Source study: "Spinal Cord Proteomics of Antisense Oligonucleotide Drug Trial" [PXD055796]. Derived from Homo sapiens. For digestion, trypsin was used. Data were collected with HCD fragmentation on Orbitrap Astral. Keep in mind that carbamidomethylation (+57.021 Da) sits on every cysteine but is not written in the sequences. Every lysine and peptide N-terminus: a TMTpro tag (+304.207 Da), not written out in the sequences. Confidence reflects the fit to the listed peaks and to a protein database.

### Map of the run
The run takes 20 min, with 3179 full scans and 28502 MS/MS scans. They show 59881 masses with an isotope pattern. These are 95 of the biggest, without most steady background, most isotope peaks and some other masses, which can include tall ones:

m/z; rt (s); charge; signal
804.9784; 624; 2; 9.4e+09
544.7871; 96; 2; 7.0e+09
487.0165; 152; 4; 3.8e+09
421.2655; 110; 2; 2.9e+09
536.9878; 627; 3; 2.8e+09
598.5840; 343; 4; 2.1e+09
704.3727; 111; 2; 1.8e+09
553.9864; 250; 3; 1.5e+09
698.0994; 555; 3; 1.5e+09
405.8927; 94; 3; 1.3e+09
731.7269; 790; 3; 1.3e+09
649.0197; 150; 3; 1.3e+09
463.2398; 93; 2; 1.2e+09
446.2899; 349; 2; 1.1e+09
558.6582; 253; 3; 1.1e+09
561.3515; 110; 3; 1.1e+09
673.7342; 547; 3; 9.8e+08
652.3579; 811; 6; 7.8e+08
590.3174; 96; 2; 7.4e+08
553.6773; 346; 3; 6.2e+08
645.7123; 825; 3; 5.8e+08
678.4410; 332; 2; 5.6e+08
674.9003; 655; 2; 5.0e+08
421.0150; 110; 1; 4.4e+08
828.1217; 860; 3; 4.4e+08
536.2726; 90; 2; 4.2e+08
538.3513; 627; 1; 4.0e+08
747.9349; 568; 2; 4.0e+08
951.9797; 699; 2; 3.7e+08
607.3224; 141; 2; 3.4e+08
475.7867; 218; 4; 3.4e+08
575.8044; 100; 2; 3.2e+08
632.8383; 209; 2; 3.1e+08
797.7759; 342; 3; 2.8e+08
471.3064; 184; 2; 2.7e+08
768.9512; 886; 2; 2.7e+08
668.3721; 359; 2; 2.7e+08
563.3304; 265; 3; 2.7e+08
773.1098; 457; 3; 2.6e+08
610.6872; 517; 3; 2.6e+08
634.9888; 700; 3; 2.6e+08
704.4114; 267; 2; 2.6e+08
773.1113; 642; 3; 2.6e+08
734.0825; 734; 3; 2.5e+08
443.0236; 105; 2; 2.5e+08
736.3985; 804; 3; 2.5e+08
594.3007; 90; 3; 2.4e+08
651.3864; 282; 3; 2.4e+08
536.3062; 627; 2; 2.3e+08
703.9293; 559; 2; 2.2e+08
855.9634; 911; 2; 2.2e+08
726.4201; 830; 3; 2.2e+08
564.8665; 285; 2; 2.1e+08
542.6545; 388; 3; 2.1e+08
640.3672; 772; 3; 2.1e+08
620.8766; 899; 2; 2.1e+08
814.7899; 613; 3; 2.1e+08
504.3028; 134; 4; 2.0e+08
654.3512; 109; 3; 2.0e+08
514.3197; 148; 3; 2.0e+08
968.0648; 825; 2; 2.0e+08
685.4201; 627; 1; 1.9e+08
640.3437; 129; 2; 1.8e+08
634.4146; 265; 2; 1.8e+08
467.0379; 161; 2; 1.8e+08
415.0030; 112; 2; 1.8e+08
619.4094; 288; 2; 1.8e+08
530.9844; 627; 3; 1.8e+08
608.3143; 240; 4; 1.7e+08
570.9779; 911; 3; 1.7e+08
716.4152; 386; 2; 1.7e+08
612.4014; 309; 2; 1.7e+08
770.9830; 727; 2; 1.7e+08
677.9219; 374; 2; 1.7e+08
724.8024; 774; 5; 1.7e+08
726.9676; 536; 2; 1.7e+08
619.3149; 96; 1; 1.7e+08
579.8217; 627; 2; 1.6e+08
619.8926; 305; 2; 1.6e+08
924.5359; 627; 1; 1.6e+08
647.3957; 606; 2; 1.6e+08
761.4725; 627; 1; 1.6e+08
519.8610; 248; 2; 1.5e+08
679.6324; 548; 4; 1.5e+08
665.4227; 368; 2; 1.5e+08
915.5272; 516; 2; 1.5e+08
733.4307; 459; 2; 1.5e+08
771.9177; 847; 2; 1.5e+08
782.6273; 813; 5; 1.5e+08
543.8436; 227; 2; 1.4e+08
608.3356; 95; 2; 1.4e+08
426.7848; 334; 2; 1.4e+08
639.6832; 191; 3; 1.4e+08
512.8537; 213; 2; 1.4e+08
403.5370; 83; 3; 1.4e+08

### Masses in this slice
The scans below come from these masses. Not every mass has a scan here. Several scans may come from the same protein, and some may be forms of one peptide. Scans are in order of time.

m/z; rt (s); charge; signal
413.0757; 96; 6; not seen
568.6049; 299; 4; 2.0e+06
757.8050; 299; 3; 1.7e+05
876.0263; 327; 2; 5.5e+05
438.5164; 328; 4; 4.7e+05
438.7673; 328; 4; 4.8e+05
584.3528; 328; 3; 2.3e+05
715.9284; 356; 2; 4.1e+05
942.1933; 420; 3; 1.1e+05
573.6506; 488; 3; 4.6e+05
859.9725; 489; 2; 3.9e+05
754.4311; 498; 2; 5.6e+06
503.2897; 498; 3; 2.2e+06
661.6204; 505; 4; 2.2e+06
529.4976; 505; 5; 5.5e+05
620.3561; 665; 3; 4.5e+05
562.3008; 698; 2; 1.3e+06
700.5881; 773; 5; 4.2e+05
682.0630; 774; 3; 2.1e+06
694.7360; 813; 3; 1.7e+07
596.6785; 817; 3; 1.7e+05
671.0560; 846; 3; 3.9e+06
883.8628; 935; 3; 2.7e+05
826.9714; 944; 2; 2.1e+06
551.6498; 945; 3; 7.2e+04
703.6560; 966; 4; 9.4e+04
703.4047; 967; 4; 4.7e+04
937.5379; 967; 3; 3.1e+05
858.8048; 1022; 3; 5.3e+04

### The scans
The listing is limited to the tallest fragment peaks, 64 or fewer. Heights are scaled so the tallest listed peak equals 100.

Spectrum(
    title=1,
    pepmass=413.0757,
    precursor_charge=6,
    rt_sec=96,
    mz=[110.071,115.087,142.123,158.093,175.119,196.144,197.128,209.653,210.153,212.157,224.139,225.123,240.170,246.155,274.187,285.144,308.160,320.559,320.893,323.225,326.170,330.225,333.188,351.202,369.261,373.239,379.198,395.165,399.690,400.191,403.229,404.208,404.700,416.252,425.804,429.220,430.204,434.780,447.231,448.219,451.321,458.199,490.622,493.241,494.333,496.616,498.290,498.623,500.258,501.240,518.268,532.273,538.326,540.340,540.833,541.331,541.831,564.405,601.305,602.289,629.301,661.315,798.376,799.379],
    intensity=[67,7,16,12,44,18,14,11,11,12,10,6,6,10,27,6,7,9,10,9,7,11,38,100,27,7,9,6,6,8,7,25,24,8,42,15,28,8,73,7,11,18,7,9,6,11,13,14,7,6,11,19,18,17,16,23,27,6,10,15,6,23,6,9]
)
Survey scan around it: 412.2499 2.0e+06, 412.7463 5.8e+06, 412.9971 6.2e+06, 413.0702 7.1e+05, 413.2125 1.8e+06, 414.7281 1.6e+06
Explained peaks: nothing assigned
Best candidate: unknown

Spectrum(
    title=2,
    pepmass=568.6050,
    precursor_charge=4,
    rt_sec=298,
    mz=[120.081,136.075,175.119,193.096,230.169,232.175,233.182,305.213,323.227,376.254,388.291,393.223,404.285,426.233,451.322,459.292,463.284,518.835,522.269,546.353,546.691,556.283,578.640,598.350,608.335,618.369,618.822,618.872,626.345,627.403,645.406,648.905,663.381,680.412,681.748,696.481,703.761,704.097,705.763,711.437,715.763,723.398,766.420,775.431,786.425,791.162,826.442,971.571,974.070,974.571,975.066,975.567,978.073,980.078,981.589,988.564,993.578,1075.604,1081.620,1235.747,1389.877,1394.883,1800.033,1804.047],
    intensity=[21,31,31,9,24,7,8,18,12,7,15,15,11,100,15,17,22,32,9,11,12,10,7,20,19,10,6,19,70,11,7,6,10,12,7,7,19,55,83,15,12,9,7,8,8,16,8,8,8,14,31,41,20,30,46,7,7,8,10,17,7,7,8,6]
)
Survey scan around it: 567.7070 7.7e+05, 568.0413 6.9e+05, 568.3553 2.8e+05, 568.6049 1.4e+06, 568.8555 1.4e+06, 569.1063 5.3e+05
Explained peaks: 175.119 [y1 +R], 393.223 [y3 +AF], 522.269 [y4 +E], 1235.747 [y8], 618.369 [y8++], 404.285 [b1 +V], 518.835 [b4++ +KAE], 546.353 [b7+++ +PAK], 120.081 [F immonium], 305.213 [cleaved tag], 546.691 [b7+++ isotope]
Best candidate: VKAEPAKIEAFR (0.90)

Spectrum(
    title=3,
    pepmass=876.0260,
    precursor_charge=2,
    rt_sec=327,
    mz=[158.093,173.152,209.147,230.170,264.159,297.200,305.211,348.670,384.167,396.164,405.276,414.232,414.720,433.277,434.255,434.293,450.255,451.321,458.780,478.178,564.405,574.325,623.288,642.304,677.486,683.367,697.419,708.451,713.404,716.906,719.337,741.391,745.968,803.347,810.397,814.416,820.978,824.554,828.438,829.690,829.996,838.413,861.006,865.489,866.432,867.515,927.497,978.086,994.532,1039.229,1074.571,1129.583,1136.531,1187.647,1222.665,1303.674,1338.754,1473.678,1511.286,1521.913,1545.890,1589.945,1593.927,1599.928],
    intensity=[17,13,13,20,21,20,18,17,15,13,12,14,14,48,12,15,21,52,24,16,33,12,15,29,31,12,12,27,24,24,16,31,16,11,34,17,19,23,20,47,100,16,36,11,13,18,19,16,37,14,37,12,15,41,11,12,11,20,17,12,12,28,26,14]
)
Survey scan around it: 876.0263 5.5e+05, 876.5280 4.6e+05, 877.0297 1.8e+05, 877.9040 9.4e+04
Explained peaks: 451.321 [y1 +K], 564.405 [y2 +I], 677.486 [y3 +L], 824.554 [y4 +F], 433.277 [b1 +Q], 741.391 [b4 +GHN], 828.438 [b5 +S], 414.720 [b5++], 927.497 [b6 +V], 1074.571 [b7 +F], 1187.647 [b8 +L], 434.293 [y1-NH3], 405.276 [a1], 713.404 [a4], 867.515 [precursor-NH3++], 396.164 [internal-GHNS]
Best candidate: QGHNSVFLIK (0.99)

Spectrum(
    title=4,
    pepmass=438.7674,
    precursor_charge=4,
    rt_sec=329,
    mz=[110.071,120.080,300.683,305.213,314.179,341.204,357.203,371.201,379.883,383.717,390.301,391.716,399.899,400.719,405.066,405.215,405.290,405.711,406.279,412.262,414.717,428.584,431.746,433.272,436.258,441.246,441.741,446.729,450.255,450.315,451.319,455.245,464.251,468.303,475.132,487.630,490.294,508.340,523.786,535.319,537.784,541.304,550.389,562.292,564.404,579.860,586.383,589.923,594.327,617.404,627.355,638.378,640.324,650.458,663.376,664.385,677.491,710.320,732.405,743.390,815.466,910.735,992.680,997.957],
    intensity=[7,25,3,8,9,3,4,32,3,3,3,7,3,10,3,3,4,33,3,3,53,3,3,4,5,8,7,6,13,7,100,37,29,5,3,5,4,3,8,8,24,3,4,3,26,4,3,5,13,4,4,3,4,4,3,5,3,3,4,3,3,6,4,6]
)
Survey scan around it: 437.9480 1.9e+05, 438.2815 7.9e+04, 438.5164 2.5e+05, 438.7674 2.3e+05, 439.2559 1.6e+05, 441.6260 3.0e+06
Explained peaks: 451.319 [y1 +K], 564.404 [y2 +I], 677.491 [y3 +L], 433.272 [b1 +Q], 490.294 [b2 +G], 627.355 [b3 +H], 314.179 [b3++], 371.201 [b4++ +N], 414.717 [b5++ +S], 464.251 [b6++ +V], 537.784 [b7++ +F], 594.327 [b8++ +L], 405.711 [b5-H2O++], 455.245 [b6-H2O++], 110.071 [H immonium], 120.080 [F immonium], 305.213 [cleaved tag]
Best candidate: QGHNSVFLIK as its M+1 isotope (0.99)

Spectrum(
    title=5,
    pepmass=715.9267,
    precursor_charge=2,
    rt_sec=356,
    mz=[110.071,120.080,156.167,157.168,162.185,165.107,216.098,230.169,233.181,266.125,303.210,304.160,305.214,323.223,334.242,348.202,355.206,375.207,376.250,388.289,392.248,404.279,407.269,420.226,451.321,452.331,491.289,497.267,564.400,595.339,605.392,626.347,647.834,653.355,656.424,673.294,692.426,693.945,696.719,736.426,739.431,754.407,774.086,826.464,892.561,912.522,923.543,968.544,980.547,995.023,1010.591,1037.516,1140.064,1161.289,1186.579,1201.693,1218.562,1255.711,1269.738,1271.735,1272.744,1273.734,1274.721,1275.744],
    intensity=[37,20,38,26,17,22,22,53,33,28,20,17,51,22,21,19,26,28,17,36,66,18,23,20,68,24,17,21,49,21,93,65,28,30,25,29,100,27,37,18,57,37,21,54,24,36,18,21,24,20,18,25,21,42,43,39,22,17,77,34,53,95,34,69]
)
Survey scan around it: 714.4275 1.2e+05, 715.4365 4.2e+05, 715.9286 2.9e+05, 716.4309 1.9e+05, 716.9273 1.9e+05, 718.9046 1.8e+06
Explained peaks: 451.321 [y1 +K], 605.392 [y3 +PG], 692.426 [y4 +S], 392.248 [b1 +S], 626.347 [b3 +FS], 739.431 [b4 +L], 826.464 [b5 +S], 980.547 [b7 +PG], 120.080 [F immonium], 305.214 [cleaved tag]
Best candidate: SFSLSPGK (0.95)

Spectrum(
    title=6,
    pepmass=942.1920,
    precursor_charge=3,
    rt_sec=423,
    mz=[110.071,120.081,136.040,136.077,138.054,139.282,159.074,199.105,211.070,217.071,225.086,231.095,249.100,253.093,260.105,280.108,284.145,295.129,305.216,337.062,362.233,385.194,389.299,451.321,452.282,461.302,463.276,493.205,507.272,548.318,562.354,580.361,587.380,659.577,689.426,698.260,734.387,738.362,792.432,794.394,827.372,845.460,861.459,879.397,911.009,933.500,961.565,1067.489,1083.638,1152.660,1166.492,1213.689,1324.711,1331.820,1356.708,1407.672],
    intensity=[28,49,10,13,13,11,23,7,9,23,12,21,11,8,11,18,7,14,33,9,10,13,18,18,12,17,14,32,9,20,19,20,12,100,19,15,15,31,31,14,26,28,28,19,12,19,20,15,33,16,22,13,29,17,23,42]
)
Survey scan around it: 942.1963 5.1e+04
Explained peaks: nothing assigned
Best candidate: unknown

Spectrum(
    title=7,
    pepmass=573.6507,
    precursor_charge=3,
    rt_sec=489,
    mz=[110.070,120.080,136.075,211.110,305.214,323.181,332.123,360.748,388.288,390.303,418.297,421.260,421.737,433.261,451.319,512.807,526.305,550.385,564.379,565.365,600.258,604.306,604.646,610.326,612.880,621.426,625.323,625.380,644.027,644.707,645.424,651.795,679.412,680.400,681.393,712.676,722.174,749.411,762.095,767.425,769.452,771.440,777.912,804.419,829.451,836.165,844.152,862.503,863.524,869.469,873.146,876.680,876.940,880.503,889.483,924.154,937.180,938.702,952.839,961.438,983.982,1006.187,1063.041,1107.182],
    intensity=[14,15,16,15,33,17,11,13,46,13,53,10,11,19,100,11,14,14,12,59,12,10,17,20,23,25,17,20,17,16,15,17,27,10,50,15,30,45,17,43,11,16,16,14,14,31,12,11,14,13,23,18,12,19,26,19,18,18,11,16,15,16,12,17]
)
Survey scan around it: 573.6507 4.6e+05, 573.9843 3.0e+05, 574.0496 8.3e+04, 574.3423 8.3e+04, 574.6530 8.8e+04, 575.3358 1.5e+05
Explained peaks: 451.319 [y1 +K], 679.412 [y3 +NN], 418.297 [b1 +L], 565.365 [b2 +F], 680.400 [b3 +D], 767.425 [b4 +S], 880.503 [b5 +I], 749.411 [b4-H2O], 862.503 [b5-H2O], 390.303 [a1], 120.080 [F immonium], 305.214 [cleaved tag]
Best candidate: LFDSICNNK (0.99)

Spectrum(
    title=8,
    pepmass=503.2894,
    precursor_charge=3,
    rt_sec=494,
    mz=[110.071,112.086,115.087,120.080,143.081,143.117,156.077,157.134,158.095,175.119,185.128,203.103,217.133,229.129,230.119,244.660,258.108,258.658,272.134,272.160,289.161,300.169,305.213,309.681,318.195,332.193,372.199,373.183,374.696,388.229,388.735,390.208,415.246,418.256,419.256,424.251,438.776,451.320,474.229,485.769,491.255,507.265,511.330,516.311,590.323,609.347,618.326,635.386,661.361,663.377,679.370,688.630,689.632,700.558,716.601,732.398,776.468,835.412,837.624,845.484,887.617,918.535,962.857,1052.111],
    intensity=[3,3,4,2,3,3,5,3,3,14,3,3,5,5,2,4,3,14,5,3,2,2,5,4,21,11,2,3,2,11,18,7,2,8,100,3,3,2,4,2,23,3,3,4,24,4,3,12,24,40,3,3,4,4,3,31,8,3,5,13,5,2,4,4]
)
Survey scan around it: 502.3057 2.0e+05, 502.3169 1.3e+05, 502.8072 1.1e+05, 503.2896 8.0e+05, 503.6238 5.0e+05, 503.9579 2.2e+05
Explained peaks: 175.119 [y1 +R], 289.161 [y2 +N], 390.208 [y3 +T], 491.255 [y4 +T], 590.323 [y5 +V], 661.361 [y6 +A], 732.398 [y7 +A], 845.484 [y8 +L], 419.256 [b1 +N], 516.311 [b2 +P], 663.377 [b3 +F], 776.468 [b4 +L], 918.535 [b6 +AA], 158.095 [y1-NH3], 272.134 [y2-NH3], 372.199 [y3-H2O], 373.183 [y3-NH3], 474.229 [y4-NH3], 635.386 [a3], 115.087 [internal-AA-CO], 143.081 [internal-AA], 157.134 [internal-LA-CO], 185.128 [internal-LA], 203.103 [internal-TT], 272.160 [internal-AVT], 112.086 [R-NH3 immonium], 120.080 [F immonium], 305.213 [cleaved tag]
Best candidate: NPFLAAVTTNR (0.99)

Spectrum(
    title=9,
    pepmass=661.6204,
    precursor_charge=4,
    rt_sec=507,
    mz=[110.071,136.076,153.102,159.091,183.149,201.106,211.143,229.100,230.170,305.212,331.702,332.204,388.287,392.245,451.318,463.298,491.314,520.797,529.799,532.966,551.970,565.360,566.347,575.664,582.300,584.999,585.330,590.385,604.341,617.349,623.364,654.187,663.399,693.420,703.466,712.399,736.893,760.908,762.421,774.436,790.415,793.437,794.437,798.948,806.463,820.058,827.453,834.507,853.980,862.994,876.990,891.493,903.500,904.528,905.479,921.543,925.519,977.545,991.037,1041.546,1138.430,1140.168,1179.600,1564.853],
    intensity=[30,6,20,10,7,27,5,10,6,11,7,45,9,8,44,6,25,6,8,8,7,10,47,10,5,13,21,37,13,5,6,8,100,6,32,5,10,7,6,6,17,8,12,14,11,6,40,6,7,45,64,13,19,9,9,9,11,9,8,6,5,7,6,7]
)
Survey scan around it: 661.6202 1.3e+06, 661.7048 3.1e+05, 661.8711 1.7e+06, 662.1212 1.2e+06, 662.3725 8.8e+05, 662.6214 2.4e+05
Explained peaks: 451.318 [y1 +K], 566.347 [y2 +D], 663.399 [y3 +P], 332.204 [y3++], 794.437 [y4 +M], 891.493 [y5 +P], 736.893 [y11++], 793.437 [y12++ +L], 905.479 [y14++ +SH], 392.245 [b1 +S], 491.314 [b2 +V], 590.385 [b3 +V], 703.466 [b4 +L], 834.507 [b5 +M], 921.543 [b6 +S], 529.799 [b7++ +H], 798.948 [b12++], 532.966 [b12+++], 827.453 [b13++ +G], 551.970 [b13+++], 876.990 [b14++ +V], 584.999 [b14+++], 925.519 [b15++ +P], 617.349 [b15+++], 991.037 [b16++ +M], 520.797 [b7-H2O++], 201.106 [internal-PM-CO], 229.100 [internal-PM], 110.071 [H immonium], 305.212 [cleaved tag], 585.330 [b14+++ isotope]
Best candidate: SVVLMSHLGRPDGVPMPDK (0.99)

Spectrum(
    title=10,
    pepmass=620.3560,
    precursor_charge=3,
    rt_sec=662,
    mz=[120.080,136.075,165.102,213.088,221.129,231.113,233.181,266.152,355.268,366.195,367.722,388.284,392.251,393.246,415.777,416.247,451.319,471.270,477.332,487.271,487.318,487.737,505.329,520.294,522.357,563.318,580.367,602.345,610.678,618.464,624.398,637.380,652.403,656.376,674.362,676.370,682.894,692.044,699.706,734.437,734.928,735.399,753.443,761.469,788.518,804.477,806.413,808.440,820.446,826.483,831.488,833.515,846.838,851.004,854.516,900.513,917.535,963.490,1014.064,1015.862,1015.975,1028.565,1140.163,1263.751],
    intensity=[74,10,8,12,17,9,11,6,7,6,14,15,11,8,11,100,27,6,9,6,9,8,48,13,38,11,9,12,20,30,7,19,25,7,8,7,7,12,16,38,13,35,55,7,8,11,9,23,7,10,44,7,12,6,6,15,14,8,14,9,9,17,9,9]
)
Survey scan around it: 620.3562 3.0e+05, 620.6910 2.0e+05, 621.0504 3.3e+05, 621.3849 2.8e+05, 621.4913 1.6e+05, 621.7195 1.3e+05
Explained peaks: 451.319 [y1 +K], 522.357 [y2 +A], 637.380 [y3 +D], 734.437 [y4 +P], 367.722 [y4++], 831.488 [y5 +P], 416.247 [y5++], 392.251 [b1 +S], 505.329 [b2 +L], 652.403 [b3 +F], 753.443 [b4 +T], 900.513 [b5 +F], 1028.565 [b6 +Q], 471.270 [y6-H2O++], 487.318 [b2-H2O], 477.332 [a2], 624.398 [a3], 213.088 [internal-PD], 120.080 [F immonium]
Best candidate: SLFTFQPPDAK (0.99)

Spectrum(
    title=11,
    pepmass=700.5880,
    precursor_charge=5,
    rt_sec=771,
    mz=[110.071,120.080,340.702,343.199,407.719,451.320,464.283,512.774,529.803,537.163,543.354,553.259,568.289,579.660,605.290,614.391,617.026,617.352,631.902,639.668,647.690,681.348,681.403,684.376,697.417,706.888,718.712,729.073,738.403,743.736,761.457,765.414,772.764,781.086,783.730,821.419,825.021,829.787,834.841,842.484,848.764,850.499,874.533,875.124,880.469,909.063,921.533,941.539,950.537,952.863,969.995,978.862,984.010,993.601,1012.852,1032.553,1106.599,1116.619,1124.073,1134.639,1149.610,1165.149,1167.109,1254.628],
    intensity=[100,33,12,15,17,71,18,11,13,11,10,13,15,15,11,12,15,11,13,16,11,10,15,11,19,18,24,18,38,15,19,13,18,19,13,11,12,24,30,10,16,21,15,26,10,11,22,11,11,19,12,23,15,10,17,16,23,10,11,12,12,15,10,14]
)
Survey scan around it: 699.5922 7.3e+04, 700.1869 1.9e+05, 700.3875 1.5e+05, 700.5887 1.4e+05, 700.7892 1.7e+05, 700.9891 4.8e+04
Explained peaks: 451.320 [y1 +K], 614.391 [y2 +Y], 761.457 [y3 +F], 874.533 [y4 +L], 850.499 [b5], 921.533 [b6 +A], 529.803 [b7++ +H], 875.124 [b17+++], 110.071 [H immonium], 120.080 [F immonium]
Best candidate: FVEIGAHKDELSFEQFHLFYK as its M+2 isotope (0.90)

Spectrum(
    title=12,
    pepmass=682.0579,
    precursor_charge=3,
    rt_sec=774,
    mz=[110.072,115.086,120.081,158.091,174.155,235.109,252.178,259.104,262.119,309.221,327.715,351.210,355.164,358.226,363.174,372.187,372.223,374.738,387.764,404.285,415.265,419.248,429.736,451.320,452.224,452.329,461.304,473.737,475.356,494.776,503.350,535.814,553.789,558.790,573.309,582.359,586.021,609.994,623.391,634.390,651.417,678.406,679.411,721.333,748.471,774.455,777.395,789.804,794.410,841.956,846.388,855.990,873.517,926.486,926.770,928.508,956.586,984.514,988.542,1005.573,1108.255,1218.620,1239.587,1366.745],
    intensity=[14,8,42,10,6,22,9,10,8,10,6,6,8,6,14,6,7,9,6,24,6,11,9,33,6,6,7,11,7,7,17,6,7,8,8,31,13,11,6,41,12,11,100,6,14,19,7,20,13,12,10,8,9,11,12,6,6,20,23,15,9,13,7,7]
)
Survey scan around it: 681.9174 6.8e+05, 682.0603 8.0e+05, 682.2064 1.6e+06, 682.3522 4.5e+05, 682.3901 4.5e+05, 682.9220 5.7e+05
Explained peaks: 451.320 [y1 +K], 582.359 [y2 +M], 679.411 [y3 +P], 404.285 [b1 +V], 503.350 [b2 +V], 634.390 [b3 +M], 475.356 [a2], 120.081 [F immonium]
Best candidate: VVMRVDFN[Deamidated]VPMK (0.90)

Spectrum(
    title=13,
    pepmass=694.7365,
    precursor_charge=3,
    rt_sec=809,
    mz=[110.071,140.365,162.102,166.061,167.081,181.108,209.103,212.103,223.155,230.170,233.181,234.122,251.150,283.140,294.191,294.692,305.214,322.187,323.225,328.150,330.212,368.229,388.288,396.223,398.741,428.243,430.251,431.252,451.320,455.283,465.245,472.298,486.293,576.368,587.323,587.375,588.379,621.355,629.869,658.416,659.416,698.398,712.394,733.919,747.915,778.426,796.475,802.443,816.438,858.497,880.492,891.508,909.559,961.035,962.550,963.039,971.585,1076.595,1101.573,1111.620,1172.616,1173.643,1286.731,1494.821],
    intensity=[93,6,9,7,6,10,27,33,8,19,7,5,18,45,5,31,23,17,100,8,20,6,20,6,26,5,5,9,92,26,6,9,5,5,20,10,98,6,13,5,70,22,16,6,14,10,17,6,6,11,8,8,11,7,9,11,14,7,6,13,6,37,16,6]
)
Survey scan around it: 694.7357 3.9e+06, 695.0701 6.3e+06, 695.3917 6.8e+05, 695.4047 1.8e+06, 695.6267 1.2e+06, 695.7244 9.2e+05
Explained peaks: nothing assigned
Best candidate: no reliable match

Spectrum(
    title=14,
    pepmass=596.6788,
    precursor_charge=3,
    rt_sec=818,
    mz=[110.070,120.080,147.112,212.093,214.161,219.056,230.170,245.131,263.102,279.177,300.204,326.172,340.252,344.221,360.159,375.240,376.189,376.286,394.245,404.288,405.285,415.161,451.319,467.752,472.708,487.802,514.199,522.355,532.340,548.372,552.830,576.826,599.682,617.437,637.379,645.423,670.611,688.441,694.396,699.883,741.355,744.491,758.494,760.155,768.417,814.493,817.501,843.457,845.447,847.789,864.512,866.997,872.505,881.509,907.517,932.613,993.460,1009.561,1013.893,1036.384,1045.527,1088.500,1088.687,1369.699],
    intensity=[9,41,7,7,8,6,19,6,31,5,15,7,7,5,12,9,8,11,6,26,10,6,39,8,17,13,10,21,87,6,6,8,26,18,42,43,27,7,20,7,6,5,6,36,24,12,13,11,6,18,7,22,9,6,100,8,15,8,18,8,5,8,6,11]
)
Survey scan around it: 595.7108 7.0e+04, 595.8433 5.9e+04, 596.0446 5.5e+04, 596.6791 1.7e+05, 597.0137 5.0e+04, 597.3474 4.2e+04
Explained peaks: 451.319 [y1 +K], 522.355 [y2 +A], 637.379 [y3 +D], 768.417 [y4 +M], 881.509 [y5 +L], 532.340 [b2 +VQ], 645.423 [b3 +I], 907.517 [b5 +FD], 376.286 [a1], 617.437 [a3], 245.131 [internal-LM], 263.102 [internal-FD], 360.159 [internal-DLM], 120.080 [F immonium]
Best candidate: VQIFDLMDAK (0.99)

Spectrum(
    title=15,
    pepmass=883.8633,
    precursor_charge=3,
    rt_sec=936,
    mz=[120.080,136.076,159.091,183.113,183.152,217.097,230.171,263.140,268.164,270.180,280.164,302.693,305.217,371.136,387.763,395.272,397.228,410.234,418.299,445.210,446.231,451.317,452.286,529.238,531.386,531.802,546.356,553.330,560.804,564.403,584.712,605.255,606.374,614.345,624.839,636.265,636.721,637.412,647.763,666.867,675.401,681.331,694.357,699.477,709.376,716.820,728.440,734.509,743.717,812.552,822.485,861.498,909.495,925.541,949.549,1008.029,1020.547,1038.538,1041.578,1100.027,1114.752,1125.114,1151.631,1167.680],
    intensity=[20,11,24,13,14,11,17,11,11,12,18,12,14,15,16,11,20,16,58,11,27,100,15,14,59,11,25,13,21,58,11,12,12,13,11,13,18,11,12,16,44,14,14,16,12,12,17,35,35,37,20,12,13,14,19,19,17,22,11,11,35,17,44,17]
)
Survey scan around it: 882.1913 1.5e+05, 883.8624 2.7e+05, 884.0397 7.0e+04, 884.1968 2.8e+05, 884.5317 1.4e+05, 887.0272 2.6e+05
Explained peaks: 451.317 [y1 +K], 564.403 [y2 +I], 734.509 [y4 +AV], 1114.752 [y8], 546.356 [b3 +AGL], 675.401 [b4 +E], 909.495 [b6 +FS], 1038.538 [b7 +E], 1151.631 [b8 +L], 1020.547 [b7-H2O], 268.164 [internal-PLG], 452.286 [internal-PLGIA], 120.080 [F immonium]
Best candidate: AGLEFSELPVTSPLGIAVIK (0.90)

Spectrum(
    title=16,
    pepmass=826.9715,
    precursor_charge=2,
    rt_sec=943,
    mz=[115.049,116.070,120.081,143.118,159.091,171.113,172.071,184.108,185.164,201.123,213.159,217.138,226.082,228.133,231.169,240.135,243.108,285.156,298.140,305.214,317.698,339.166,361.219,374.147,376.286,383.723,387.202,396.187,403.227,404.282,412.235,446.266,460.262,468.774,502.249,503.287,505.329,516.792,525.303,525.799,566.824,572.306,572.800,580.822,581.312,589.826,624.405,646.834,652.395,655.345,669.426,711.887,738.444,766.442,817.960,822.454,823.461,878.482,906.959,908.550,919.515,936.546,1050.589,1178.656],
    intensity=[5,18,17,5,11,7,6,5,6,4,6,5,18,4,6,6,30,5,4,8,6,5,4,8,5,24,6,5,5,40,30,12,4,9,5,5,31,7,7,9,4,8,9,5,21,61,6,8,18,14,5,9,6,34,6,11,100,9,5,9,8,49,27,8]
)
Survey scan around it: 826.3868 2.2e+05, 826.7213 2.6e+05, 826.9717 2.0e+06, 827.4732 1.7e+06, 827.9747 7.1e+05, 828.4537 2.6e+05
Explained peaks: 231.169 [y2 +VI], 404.282 [b1 +V], 505.329 [b2 +T], 652.395 [b3 +F], 766.442 [b4 +N], 823.461 [b5 +G], 936.546 [b6 +L], 1050.589 [b7 +N], 1178.656 [b8 +Q], 213.159 [y2-H2O], 919.515 [b6-NH3], 376.286 [a1], 624.405 [a3], 738.444 [a4], 908.550 [a6], 817.960 [precursor-H2O++], 143.118 [internal-GL-CO], 171.113 [internal-GL], 172.071 [internal-NG], 228.133 [internal-LN], 243.108 [internal-NQ], 285.156 [internal-NGL], 374.147 [internal-NQM], 120.081 [F immonium], 305.214 [cleaved tag]
Best candidate: VTFNGLNQMIVI (0.99)

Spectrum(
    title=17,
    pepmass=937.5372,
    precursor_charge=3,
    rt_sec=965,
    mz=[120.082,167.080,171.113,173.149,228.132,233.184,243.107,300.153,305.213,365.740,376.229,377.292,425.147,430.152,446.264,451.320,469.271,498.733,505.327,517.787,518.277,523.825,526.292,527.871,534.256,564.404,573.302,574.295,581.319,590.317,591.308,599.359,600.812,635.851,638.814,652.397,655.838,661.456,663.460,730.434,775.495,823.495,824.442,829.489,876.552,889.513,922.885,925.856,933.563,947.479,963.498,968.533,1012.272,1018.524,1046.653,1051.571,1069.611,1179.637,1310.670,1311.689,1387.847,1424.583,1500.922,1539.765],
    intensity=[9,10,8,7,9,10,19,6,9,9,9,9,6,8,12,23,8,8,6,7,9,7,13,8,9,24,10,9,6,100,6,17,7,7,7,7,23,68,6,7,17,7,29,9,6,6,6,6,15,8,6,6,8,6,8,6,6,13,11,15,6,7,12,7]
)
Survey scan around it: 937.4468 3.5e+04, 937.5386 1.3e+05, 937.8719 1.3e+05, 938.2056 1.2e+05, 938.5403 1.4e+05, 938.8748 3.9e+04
Explained peaks: 451.320 [y1 +K], 564.404 [y2 +L], 661.456 [y3 +P], 775.495 [y4 +N], 876.552 [y5 +T], 933.563 [y6 +G], 1046.653 [y7 +L], 523.825 [y7++], 1387.847 [y10 +VIE], 1500.922 [y11 +I], 505.327 [b2 +VT], 652.397 [b3 +F], 824.442 [b5 +N[Deamidated]G], 1051.571 [b7 +LN], 1179.637 [b8 +Q], 1310.670 [b9 +M], 300.153 [internal-ELG], 120.082 [F immonium], 305.213 [cleaved tag]
Best candidate: VTFN[Deamidated]GLNQMIVIELGTNPLK (0.95)

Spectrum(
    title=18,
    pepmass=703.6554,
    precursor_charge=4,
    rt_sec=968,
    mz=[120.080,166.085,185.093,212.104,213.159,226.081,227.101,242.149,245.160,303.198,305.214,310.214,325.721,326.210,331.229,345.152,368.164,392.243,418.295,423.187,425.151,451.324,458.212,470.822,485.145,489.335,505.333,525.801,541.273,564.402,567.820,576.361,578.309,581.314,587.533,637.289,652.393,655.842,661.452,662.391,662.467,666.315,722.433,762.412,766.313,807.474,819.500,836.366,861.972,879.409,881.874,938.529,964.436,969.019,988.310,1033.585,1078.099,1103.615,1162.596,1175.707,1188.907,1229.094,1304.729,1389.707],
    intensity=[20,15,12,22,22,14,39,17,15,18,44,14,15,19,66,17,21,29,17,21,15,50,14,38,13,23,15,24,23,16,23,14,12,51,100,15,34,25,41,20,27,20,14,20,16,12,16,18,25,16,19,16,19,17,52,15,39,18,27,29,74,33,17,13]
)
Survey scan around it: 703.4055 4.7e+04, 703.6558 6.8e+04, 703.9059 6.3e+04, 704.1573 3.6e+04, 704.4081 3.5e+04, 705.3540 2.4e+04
Explained peaks: 451.324 [y1 +K], 564.402 [y2 +L], 661.452 [y3 +P], 331.229 [y3++], 1175.707 [y8], 505.333 [b2 +VT], 652.393 [b3 +F], 807.474 [y12-H2O++], 1162.596 [b8-NH3], 120.080 [F immonium], 305.214 [cleaved tag]
Best candidate: VTFN[Deamidated]GLNQMIVIELGTNPLK as its M+1 isotope (0.25); VTFNGLN[Deamidated]QMIVIELGTNPLK as its M+1 isotope (0.05)

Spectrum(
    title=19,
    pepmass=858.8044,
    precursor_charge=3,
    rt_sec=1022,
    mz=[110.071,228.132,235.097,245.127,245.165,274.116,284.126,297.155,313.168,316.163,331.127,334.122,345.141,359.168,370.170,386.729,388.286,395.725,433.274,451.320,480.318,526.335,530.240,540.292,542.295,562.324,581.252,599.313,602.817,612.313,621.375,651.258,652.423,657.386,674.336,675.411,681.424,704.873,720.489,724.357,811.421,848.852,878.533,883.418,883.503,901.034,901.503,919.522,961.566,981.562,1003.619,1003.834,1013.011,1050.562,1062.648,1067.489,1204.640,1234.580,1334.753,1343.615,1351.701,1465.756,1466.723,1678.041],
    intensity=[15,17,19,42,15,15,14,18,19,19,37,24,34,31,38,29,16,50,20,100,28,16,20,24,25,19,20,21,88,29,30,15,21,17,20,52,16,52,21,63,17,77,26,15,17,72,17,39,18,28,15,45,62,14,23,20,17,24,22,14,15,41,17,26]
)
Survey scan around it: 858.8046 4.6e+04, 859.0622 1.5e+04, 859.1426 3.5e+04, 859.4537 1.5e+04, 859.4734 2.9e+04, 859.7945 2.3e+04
Explained peaks: 451.320 [y1 +K], 681.424 [y3 +MV], 883.503 [y5 +MA], 433.274 [b1 +Q], 562.324 [b2 +E], 675.411 [b3 +L], 919.522 [b5 +PF], 1050.562 [b6 +M], 1351.701 [b9 +ATE], 1465.756 [b10 +N], 1334.753 [y9-H2O], 657.386 [b3-H2O], 901.503 [b5-H2O], 1204.640 [b8-H2O], 345.141 [internal-TEN]
Best candidate: QELPFMATENIIMAMVK (0.99)

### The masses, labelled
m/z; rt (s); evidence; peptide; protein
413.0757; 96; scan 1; unassigned; -
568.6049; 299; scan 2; VKAEPAKIEAFR; PGK1
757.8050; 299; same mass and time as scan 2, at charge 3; VKAEPAKIEAFR; PGK1
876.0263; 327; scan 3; QGHNSVFLIK; HPX
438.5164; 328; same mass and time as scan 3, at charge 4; QGHNSVFLIK; HPX
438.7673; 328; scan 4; QGHNSVFLIK as its M+1 isotope; HPX
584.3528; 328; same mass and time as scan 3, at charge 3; QGHNSVFLIK; HPX
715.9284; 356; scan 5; SFSLSPGK; ABCB9
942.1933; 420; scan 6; unassigned; -
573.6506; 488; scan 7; LFDSICNNK; GNAI2 (or a close relative)
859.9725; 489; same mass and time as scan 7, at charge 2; LFDSICNNK; GNAI2 (or a close relative)
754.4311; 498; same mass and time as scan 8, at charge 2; NPFLAAVTTNR; POR
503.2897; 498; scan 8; NPFLAAVTTNR; POR
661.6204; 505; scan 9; SVVLMSHLGRPDGVPMPDK; PGK1
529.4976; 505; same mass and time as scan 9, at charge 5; SVVLMSHLGRPDGVPMPDK; PGK1
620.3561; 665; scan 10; SLFTFQPPDAK; SYNPO2
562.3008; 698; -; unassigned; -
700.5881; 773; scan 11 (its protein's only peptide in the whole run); FVEIGAHKDELSFEQFHLFYK as its M+2 isotope; PLCG2 (rests on one peptide)
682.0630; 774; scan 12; VVMRVDFN[Deamidated]VPMK; PGK1
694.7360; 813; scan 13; unassigned; -
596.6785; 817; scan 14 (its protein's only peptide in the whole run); VQIFDLMDAK; NEK7 (rests on one peptide)
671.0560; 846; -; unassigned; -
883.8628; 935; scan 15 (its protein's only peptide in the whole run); AGLEFSELPVTSPLGIAVIK; DMXL2 (rests on one peptide)
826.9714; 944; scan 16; VTFNGLNQMIVI; DCN
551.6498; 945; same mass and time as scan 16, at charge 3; VTFNGLNQMIVI; DCN
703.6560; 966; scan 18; VTFN[Deamidated]GLNQMIVIELGTNPLK as its M+1 isotope (only a guess); DCN, if the peptide is right
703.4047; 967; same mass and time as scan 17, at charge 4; VTFN[Deamidated]GLNQMIVIELGTNPLK; DCN
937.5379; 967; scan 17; VTFN[Deamidated]GLNQMIVIELGTNPLK; DCN
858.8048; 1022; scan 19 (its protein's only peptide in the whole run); QELPFMATENIIMAMVK; ADSL (rests on one peptide)

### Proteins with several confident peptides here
- Scans 2, 9 and 12: 3 peptides of Phosphoglycerate kinase 1 (PGK1, P00558). These scans cover residues 19-30, 57-75 and 140-151 of its 417 residues.
- Scans 16 and 17: 2 peptides of Decorin (DCN, P07585). These scans cover residues 168-187 of its 359 residues. Scan 18 may belong here too.